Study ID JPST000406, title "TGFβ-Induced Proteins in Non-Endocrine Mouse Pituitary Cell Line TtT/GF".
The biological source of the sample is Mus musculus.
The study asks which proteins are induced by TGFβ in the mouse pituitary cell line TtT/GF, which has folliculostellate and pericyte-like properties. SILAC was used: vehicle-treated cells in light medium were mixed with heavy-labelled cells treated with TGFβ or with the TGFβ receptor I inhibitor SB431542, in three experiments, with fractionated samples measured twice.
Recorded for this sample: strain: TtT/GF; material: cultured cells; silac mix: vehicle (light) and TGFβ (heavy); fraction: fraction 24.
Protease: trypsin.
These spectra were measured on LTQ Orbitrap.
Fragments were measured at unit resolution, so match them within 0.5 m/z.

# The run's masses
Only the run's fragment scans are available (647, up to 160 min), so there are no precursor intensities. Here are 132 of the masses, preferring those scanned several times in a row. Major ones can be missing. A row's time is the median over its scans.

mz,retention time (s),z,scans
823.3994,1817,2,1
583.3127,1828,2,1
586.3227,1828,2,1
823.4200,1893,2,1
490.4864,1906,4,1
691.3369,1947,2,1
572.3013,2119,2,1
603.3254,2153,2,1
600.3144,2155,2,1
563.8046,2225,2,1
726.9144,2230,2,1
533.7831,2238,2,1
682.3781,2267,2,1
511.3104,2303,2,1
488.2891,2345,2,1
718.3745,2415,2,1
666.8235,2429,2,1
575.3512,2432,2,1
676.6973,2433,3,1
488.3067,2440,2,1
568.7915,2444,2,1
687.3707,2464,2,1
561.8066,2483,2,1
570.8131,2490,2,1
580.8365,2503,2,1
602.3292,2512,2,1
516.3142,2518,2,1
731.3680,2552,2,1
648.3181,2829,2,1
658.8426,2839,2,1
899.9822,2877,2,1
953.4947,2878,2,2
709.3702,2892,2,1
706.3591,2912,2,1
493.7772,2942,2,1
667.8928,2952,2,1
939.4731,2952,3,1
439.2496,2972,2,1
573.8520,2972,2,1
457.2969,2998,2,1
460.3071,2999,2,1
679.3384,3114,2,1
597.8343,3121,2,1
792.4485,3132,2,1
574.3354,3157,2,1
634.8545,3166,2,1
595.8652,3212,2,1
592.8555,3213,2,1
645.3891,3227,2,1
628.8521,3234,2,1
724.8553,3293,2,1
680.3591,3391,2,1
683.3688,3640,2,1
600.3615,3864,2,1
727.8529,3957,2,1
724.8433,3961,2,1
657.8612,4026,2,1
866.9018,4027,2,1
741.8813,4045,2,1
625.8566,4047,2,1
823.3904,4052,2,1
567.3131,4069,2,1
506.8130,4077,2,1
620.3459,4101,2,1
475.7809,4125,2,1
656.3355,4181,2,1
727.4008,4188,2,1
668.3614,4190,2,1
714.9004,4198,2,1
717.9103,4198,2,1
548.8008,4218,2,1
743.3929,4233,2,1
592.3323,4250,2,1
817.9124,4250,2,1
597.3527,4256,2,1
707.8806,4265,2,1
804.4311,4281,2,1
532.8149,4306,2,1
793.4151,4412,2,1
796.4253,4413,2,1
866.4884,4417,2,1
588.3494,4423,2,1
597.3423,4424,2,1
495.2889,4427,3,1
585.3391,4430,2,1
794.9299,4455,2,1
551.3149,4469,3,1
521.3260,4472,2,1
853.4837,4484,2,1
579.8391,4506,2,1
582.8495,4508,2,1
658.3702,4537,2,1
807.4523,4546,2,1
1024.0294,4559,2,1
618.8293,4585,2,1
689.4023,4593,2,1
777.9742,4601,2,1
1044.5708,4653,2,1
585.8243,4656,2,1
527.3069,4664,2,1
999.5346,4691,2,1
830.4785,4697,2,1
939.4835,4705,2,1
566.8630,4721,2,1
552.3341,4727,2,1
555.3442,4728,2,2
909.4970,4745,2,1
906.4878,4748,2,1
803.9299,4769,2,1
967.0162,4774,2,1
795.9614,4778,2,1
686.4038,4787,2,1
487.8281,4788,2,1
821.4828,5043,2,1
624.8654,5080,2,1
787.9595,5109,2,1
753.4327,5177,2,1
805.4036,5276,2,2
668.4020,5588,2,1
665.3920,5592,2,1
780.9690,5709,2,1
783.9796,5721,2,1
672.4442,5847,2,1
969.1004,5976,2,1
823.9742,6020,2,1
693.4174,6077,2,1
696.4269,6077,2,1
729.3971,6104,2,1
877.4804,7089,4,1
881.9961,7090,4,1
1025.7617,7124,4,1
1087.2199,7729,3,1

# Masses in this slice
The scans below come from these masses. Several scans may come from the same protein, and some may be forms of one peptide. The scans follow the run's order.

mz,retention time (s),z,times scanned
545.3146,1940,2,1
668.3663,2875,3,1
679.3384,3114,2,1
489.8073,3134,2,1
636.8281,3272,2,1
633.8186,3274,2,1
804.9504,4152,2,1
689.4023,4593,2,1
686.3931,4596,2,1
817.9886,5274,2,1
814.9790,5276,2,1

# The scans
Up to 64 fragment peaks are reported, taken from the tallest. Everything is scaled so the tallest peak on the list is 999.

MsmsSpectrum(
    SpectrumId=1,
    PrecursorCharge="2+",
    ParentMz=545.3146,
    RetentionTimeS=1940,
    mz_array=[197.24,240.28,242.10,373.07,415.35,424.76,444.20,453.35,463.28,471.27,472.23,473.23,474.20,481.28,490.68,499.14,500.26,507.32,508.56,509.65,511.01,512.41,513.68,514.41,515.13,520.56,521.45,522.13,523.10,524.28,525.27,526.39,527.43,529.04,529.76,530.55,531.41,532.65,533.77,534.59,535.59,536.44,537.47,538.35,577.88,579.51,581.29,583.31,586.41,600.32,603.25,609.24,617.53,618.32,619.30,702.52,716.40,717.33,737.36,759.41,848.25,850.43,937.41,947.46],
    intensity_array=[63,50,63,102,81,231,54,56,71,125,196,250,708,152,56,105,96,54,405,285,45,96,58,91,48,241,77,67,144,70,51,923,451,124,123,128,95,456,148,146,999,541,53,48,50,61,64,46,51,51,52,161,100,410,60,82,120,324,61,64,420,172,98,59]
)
Putative peptide: AAVMVHQLSK(+6.02)
Estimated confidence: very high
Protein: Catenin beta-1 (Ctnnb1, Q02248)
Explained peaks:
* 242.10 = b3
* 373.07 = b4
* 424.76 = y7 2+
* 444.20 = a5
* 463.28 = y4-H2O
* 472.23 = b5
* 474.20 = y8 2+
* 481.28 = y4
* 581.29 = a6
* 600.32 = y5-H2O
* 609.24 = b6
* 618.32 = y5
* 619.30 = y5 isotope
* 717.33 = y6
* 737.36 = b7
* 848.25 = y7
* 850.43 = b8
* 937.41 = b9
* 947.46 = y8

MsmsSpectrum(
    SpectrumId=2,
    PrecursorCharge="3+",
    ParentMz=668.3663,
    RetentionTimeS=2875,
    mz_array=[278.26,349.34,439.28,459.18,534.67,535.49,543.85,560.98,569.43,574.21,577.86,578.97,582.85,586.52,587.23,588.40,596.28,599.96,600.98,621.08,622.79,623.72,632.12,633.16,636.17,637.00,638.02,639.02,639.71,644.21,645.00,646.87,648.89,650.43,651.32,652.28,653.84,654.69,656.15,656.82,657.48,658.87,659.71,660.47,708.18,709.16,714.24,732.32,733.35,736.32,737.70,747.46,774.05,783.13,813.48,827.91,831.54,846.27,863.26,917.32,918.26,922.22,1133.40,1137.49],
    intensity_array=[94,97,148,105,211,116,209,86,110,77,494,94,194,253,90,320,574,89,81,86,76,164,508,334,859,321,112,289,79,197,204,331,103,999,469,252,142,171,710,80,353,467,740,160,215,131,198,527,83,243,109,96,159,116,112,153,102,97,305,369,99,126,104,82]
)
Putative peptide: APAAQPPAAAAPSAVGSPAAAPR(+6.02)
Estimated confidence: very high
Protein: Coiled-coil-helix-coiled-coil-helix domain-containing protein 2 (Chchd2, Q9D1L0)
Explained peaks:
* 278.26 = y2
* 439.28 = b5
* 459.18 = b11 2+
* 543.85 = y12 2+
* 577.86 = b14-H2O 2+
* 588.40 = y6
* 636.17 = b15 2+
* 650.43 = y15 2+
* 708.18 = b17 2+
* 714.24 = y8-H2O
* 732.32 = y8
* 733.35 = y8 isotope
* 783.13 = y18 2+
* 827.91 = b20 2+
* 831.54 = y9
* 846.27 = b10
* 863.26 = b21 2+
* 917.32 = b11
* 918.26 = b11 isotope

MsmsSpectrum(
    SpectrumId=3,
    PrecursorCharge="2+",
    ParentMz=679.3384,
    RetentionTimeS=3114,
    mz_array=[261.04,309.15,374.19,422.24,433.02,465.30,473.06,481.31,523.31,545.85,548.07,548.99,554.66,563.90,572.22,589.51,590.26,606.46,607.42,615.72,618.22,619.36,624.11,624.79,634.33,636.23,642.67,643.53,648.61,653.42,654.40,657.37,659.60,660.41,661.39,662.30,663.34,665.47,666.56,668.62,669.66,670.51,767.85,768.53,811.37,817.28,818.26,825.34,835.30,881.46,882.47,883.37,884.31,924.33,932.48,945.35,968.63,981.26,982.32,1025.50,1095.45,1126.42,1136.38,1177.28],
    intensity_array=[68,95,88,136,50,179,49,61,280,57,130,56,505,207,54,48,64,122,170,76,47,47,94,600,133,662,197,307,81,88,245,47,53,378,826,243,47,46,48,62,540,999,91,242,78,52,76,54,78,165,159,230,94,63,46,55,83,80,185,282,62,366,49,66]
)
Putative peptide: AC(+57.02)TGSLNMTLQR(+6.02)
Estimated confidence: very high
Protein: PDZ and LIM domain protein 5 (Pdlim5, Q8CI51)
Explained peaks:
* 309.15 = y2
* 422.24 = y3
* 523.31 = y4
* 563.90 = y10 2+
* 572.22 = b6-H2O
* 590.26 = b6
* 654.40 = y5
* 670.51 = parent-H2O 2+
* 768.53 = y6
* 817.28 = b8-H2O
* 818.26 = b8-NH3
* 835.30 = b8
* 881.46 = y7
* 968.63 = y8
* 1025.50 = y9
* 1126.42 = y10

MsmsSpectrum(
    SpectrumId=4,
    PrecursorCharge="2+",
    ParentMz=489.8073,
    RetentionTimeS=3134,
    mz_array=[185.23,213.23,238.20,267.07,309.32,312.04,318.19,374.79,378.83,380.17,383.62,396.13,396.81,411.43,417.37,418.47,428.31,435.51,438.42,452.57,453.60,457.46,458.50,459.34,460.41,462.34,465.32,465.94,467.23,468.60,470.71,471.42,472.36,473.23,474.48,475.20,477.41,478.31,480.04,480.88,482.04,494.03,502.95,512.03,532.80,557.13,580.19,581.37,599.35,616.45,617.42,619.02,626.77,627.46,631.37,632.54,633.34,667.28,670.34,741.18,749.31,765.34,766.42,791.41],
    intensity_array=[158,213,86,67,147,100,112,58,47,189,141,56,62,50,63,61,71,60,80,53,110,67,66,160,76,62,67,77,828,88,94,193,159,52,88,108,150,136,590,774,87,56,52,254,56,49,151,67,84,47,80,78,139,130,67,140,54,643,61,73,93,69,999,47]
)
Putative peptide: VLVSLSAAGR(+6.02)
Estimated confidence: very high
Protein: Annexin A4 (Anxa4, P97429)
Explained peaks:
* 185.23 = a2
* 213.23 = b2
* 238.20 = y2
* 309.32 = y3
* 312.04 = b3
* 380.17 = y4
* 383.62 = y8 2+
* 467.23 = y5
* 480.88 = parent-H2O 2+
* 580.19 = y6
* 599.35 = b6
* 667.28 = y7
* 670.34 = b7
* 749.31 = y8-NH3
* 766.42 = y8

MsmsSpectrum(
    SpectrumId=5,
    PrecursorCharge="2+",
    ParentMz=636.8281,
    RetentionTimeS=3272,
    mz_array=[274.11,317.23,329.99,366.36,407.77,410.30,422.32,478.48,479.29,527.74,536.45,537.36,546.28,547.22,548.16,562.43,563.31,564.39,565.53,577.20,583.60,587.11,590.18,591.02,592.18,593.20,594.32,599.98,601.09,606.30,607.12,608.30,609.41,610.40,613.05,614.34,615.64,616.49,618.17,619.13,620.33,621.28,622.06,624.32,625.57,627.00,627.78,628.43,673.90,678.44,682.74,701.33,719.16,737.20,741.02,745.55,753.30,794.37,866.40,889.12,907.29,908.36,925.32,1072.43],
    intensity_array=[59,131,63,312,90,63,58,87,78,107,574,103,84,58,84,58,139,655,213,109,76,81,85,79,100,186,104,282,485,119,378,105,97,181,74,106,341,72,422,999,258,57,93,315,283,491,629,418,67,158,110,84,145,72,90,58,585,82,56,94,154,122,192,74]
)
Putative peptide: VTFSC(+57.02)AAGLGQR(+6.02)
Estimated confidence: very high
Protein: Dynactin subunit 1 (Dctn1, O08788)
Explained peaks:
* 329.99 = b3-H2O
* 366.36 = y3
* 536.45 = y5
* 537.36 = y5 isotope
* 577.20 = b5-H2O
* 607.12 = y6
* 608.30 = y6 isotope
* 627.78 = parent-H2O 2+
* 678.44 = y7
* 719.16 = b7-H2O
* 737.20 = b7
* 794.37 = b8
* 907.29 = b9
* 925.32 = y9
* 1072.43 = y10

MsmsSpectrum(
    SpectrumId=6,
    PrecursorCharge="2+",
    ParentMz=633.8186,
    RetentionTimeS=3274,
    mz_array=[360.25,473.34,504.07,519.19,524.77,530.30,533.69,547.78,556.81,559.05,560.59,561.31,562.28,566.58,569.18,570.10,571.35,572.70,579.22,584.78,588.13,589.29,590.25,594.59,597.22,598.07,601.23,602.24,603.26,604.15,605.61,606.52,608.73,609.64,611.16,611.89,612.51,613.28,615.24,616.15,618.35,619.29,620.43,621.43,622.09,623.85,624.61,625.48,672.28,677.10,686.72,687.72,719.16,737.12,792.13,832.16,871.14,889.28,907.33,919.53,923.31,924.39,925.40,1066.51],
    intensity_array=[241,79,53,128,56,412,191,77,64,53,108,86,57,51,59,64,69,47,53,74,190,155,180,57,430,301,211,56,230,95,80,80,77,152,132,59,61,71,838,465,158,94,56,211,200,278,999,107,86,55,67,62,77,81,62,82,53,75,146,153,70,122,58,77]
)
Against scan 5, this peptide measures about 6.02 Da lighter. Shared peaks include scan 5's b9. Shifted by that mass: that scan's y3 to 360.25, y5 to 530.30, y6 to 601.23, y7 to 672.28, y9 to 919.53.
Putative peptide: VTFSC(+57.02)AAGLGQR
Estimated confidence: very high
Protein: Dynactin subunit 1 (Dctn1, O08788)
Explained peaks:
* 360.25 = y3
* 473.34 = y4
* 530.30 = y5
* 533.69 = y10 2+
* 601.23 = y6
* 602.24 = y6 isotope
* 624.61 = parent-H2O 2+
* 672.28 = y7
* 832.16 = y8
* 889.28 = b9-H2O
* 907.33 = b9
* 919.53 = y9
* 1066.51 = y10

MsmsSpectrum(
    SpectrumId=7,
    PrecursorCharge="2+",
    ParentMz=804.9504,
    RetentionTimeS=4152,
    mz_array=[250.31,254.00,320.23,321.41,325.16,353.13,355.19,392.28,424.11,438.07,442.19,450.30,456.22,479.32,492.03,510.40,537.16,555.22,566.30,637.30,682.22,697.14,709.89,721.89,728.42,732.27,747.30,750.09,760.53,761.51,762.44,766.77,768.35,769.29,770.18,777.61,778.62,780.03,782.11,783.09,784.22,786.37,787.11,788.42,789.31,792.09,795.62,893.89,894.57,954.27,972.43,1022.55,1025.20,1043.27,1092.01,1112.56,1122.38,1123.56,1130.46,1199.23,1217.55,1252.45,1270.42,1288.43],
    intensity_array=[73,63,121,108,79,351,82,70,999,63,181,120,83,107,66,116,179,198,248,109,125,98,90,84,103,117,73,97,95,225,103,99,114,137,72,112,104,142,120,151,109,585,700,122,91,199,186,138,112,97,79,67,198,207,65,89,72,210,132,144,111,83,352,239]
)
Putative peptide: ATSLLTQSGLASSAPAK(+6.02)
Estimated confidence: very high
Protein: Ribosomal L1 domain-containing protein 1 (Rsl1d1, Q8BVY0)
Explained peaks:
* 355.19 = b4-H2O
* 392.28 = y4
* 479.32 = y5
* 566.30 = y6
* 637.30 = y7
* 697.14 = b7-H2O
* 732.27 = y8-H2O
* 750.09 = y8
* 769.29 = y16 2+
* 894.57 = y10
* 954.27 = b10-H2O
* 972.43 = b10
* 1022.55 = y11
* 1043.27 = b11
* 1112.56 = b12-H2O
* 1123.56 = y12
* 1130.46 = b12
* 1217.55 = b13
* 1270.42 = b14-H2O
* 1288.43 = b14

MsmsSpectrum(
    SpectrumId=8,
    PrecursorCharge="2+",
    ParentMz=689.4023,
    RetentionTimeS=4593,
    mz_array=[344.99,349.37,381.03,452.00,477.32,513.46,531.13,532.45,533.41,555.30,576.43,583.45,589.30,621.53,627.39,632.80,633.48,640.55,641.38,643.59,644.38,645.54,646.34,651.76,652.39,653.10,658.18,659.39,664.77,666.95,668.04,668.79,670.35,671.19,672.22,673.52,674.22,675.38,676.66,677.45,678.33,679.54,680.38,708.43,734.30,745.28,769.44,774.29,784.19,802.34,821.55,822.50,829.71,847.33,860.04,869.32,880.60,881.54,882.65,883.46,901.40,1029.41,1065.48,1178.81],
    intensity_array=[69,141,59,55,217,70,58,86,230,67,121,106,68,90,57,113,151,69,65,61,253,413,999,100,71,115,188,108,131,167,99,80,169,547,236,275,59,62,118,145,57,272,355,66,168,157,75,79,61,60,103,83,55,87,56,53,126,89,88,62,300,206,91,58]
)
Putative peptide: AQLFALTGVQPAR(+6.02)
Estimated confidence: very high
Protein: Ubiquitin carboxyl-terminal hydrolase 14 (Usp14, Q9JMA1)
Explained peaks:
* 349.37 = y3
* 477.32 = y4
* 513.46 = b5-H2O
* 531.13 = b5
* 533.41 = y10 2+
* 576.43 = y5
* 627.39 = b6-NH3
* 633.48 = y6
* 644.38 = b6
* 680.38 = parent-H2O 2+
* 734.30 = y7
* 745.28 = b7
* 802.34 = b8
* 847.33 = y8
* 901.40 = b9
* 1029.41 = b10
* 1065.48 = y10
* 1178.81 = y11

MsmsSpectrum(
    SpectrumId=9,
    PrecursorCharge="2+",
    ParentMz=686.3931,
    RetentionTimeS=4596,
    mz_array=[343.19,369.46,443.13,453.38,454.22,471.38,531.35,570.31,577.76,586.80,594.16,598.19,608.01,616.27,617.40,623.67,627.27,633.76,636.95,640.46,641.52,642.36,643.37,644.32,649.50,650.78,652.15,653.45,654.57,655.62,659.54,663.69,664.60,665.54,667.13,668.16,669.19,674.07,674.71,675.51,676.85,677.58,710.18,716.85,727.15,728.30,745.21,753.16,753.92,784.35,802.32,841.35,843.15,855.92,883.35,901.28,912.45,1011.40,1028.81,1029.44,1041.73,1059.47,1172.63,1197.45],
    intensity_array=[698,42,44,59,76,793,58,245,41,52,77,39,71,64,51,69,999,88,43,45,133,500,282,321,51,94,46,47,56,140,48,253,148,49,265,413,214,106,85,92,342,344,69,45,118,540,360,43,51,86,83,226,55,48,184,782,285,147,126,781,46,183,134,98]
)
Compared with scan 8, the neutral mass is about 6.02 Da lighter. The peaks in common include scan 8's b5, b6, b7, b8 and b10. Moved by the same mass: that scan's y3 to 343.19, y4 to 471.38, y5 to 570.31, y6 to 627.27, y7 to 728.30.
Putative peptide: AQLFALTGVQPAR
Estimated confidence: very high
Protein: Ubiquitin carboxyl-terminal hydrolase 14 (Usp14, Q9JMA1)
Explained peaks:
* 343.19 = y3
* 443.13 = b4-NH3
* 454.22 = y4-NH3
* 471.38 = y4
* 531.35 = b5
* 570.31 = y5
* 586.80 = y11 2+
* 616.27 = a6
* 627.27 = y6
* 644.32 = b6
* 650.78 = y12 2+
* 677.58 = parent-H2O 2+
* 728.30 = y7
* 745.21 = b7
* 784.35 = b8-H2O
* 802.32 = b8
* 841.35 = y8
* 883.35 = b9-H2O
* 912.45 = y9
* 1011.40 = b10-H2O
* 1029.44 = b10
* 1059.47 = y10
* 1172.63 = y11
* 1197.45 = b12

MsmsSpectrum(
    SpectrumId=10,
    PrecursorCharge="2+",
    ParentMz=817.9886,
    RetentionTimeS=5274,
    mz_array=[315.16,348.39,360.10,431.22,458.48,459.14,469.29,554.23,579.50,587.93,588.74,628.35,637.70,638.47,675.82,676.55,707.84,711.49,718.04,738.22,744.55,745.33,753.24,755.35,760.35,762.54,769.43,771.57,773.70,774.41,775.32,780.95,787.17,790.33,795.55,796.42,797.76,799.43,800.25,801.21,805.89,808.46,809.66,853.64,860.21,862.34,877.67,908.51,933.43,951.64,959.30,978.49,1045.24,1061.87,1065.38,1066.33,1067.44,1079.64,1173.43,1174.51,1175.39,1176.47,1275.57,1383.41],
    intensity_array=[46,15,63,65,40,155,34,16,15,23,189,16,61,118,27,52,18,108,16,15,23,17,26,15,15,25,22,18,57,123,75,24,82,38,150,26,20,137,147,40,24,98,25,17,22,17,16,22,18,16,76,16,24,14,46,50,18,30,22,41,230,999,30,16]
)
Putative peptide: IVFVPGC(+57.02)SVPLTIVK(+6.02)
Estimated confidence: very high
Protein: Arginine--tRNA ligase, cytoplasmic (Rars1, Q9D0I9)
Explained peaks:
* 360.10 = b3
* 431.22 = a4
* 459.14 = b4
* 588.74 = y11 2+
* 638.47 = y12 2+
* 676.55 = y6
* 860.21 = b8
* 959.30 = b9
* 1079.64 = y10
* 1176.47 = y11
* 1275.57 = y12

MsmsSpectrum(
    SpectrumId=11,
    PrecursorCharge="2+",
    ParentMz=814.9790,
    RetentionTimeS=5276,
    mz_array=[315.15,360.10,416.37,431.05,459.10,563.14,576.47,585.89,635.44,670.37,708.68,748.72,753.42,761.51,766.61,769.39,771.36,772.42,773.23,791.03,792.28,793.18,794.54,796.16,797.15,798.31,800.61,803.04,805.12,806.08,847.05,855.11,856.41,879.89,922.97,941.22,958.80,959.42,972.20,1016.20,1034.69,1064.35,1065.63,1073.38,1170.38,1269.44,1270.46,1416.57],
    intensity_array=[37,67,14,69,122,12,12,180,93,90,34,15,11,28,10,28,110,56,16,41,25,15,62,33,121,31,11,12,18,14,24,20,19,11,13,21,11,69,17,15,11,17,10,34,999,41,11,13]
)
Compared with scan 10, the neutral mass is about 6.02 Da lighter. Shared peaks include scan 10's b3, b4 and b9. Moved by the same mass, divided by the ion's charge: scan 10's y6 to 670.37, y10 to 1073.38, y11 to 1170.38, y11 2+ to 585.89, y12 to 1269.44.
Putative peptide: IVFVPGC(+57.02)SVPLTIVK
Estimated confidence: very high
Protein: Arginine--tRNA ligase, cytoplasmic (Rars1, Q9D0I9)
Explained peaks:
* 360.10 = b3
* 431.05 = a4
* 459.10 = b4
* 585.89 = y11 2+
* 635.44 = y12 2+
* 670.37 = y6
* 708.68 = y13 2+
* 769.39 = y7
* 941.22 = b9-H2O
* 959.42 = b9
* 1073.38 = y10
* 1170.38 = y11
* 1269.44 = y12

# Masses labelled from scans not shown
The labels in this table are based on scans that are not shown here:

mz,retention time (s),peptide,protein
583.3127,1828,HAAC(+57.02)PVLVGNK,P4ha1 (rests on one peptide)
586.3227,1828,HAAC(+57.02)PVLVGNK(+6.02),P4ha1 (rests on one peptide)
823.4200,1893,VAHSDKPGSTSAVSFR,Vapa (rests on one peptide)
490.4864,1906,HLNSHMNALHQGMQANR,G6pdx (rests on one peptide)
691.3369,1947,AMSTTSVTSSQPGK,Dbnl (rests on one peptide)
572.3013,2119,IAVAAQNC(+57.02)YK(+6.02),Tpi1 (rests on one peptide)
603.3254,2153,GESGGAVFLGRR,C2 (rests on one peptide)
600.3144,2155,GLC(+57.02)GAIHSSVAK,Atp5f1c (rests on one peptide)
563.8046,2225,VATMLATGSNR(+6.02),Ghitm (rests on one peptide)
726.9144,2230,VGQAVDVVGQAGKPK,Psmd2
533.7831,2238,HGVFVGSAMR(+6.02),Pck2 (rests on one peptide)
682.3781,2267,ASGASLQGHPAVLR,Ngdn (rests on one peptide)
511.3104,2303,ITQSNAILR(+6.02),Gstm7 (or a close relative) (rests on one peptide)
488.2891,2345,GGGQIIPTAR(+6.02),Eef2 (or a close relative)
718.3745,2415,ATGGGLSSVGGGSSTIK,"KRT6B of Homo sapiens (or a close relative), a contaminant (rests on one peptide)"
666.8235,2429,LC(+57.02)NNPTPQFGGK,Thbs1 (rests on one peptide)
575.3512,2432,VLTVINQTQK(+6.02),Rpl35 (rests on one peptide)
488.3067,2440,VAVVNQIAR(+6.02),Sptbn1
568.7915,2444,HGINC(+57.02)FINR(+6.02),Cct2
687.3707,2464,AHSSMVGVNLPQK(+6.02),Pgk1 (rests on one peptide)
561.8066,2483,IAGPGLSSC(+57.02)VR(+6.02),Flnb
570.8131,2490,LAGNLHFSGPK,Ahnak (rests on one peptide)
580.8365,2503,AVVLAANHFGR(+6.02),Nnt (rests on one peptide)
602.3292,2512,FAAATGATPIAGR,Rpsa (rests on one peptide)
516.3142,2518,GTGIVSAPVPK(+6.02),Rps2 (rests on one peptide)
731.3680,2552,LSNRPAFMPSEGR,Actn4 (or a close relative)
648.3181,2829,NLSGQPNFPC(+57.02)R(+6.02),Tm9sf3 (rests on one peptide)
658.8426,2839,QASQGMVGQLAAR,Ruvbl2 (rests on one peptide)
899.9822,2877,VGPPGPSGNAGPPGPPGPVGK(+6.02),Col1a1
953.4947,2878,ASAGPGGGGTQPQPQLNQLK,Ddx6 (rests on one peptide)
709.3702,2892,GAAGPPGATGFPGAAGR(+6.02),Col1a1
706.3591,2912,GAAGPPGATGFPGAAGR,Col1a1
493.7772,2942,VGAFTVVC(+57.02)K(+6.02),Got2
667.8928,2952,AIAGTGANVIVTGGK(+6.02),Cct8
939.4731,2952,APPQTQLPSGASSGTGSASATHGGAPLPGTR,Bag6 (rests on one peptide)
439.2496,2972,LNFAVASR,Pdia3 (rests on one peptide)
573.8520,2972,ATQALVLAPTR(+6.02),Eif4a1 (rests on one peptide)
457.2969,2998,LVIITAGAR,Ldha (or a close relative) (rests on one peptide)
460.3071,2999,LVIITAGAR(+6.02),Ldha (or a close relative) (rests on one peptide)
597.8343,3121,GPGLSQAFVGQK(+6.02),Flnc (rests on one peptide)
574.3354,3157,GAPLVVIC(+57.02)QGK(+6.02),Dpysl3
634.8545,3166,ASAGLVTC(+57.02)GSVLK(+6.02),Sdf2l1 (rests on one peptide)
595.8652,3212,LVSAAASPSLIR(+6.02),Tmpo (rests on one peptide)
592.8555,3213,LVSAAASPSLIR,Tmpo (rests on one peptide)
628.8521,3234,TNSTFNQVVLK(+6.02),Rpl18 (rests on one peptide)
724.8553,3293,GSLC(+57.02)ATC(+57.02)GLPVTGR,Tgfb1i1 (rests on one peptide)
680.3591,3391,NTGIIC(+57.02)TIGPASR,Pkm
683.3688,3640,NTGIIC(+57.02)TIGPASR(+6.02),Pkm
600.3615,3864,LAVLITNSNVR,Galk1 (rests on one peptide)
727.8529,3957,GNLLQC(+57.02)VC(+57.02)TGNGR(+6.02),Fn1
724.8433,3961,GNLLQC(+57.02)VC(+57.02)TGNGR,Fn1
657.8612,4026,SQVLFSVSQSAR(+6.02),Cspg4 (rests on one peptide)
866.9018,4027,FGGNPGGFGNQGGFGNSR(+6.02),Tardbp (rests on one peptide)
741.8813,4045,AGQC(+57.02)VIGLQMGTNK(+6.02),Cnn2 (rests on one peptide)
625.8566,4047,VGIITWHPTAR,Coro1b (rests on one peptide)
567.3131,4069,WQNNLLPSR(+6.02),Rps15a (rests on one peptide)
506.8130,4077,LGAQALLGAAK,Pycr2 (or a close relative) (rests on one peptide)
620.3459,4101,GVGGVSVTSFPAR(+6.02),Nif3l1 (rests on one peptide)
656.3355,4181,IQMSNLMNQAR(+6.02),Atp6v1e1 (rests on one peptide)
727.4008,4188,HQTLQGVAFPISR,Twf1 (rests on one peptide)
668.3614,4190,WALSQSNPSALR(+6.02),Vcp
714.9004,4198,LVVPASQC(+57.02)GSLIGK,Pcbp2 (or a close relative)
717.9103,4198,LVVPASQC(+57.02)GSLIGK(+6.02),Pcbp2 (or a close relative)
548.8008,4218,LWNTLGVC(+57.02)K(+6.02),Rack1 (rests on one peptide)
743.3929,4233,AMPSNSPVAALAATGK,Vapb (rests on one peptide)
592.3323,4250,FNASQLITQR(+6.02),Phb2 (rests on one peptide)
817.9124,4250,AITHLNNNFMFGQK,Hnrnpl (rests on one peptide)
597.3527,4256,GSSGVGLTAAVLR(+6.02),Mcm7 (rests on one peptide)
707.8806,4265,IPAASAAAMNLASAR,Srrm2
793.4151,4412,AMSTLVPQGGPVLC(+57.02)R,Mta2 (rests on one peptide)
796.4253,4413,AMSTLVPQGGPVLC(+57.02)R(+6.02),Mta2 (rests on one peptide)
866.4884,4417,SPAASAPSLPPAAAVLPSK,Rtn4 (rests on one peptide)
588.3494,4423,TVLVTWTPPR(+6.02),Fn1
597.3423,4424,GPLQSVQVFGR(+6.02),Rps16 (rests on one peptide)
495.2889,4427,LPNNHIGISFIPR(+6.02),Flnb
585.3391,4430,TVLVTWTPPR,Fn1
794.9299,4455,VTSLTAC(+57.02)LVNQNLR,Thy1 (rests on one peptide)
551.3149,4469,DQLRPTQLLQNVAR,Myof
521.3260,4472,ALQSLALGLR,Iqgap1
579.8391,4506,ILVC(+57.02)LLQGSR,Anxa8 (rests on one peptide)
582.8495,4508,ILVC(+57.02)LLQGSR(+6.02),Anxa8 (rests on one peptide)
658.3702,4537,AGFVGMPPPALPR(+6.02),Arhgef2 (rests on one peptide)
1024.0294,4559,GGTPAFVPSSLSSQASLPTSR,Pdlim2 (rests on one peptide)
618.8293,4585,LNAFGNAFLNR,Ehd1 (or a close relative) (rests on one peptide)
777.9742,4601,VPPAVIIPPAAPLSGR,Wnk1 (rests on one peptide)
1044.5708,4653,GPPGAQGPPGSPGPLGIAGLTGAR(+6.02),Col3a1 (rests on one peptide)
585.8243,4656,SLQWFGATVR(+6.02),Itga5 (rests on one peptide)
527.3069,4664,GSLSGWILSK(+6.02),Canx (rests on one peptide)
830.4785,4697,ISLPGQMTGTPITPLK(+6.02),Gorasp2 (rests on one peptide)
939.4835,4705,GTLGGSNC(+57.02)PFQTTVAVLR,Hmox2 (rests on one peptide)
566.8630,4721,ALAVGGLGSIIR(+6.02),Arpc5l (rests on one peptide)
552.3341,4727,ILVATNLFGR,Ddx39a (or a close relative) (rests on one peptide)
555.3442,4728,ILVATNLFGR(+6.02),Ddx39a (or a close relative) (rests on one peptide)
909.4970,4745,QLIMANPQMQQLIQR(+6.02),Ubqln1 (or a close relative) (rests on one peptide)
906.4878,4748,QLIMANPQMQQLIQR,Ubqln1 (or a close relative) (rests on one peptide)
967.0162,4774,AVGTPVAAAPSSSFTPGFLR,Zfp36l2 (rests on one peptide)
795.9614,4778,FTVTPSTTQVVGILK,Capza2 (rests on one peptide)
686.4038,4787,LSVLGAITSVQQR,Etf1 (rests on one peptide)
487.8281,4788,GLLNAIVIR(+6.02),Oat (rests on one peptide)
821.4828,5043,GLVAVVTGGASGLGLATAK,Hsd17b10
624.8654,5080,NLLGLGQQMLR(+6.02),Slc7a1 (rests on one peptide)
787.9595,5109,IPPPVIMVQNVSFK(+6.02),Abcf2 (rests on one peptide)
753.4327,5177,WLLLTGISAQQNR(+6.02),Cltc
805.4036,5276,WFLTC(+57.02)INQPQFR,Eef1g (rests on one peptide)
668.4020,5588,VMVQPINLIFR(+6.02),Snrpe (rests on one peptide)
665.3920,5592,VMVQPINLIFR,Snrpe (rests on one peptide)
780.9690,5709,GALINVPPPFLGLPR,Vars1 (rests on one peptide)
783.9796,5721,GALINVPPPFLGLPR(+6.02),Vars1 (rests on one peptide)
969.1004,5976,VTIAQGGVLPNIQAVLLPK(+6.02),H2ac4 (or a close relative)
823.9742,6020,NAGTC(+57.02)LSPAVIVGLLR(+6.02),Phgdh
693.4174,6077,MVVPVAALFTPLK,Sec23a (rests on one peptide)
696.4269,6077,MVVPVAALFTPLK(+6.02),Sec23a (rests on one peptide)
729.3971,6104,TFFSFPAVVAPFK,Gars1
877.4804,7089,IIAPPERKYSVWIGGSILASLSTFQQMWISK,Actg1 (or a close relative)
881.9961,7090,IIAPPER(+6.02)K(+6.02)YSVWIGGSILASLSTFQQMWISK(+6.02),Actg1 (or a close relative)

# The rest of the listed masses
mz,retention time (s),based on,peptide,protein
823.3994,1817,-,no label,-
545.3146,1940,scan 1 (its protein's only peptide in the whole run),AAVMVHQLSK(+6.02),Ctnnb1 (rests on one peptide)
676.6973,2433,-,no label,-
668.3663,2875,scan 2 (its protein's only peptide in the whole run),APAAQPPAAAAPSAVGSPAAAPR(+6.02),Chchd2 (rests on one peptide)
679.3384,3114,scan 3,AC(+57.02)TGSLNMTLQR(+6.02),Pdlim5
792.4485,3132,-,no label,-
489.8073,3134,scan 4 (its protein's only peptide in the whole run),VLVSLSAAGR(+6.02),Anxa4 (rests on one peptide)
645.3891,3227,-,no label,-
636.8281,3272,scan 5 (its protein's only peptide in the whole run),VTFSC(+57.02)AAGLGQR(+6.02),Dctn1 (rests on one peptide)
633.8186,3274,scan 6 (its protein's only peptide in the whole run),VTFSC(+57.02)AAGLGQR,Dctn1 (rests on one peptide)
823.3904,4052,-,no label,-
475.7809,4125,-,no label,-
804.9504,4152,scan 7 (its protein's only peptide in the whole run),ATSLLTQSGLASSAPAK(+6.02),Rsl1d1 (rests on one peptide)
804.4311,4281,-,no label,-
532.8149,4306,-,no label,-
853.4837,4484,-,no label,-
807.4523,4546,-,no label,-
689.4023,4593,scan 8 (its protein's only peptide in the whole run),AQLFALTGVQPAR(+6.02),Usp14 (rests on one peptide)
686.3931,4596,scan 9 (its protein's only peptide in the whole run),AQLFALTGVQPAR,Usp14 (rests on one peptide)
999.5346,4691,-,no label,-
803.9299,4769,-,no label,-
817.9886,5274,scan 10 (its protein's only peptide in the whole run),IVFVPGC(+57.02)SVPLTIVK(+6.02),Rars1 (rests on one peptide)
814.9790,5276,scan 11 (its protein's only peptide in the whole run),IVFVPGC(+57.02)SVPLTIVK,Rars1 (rests on one peptide)
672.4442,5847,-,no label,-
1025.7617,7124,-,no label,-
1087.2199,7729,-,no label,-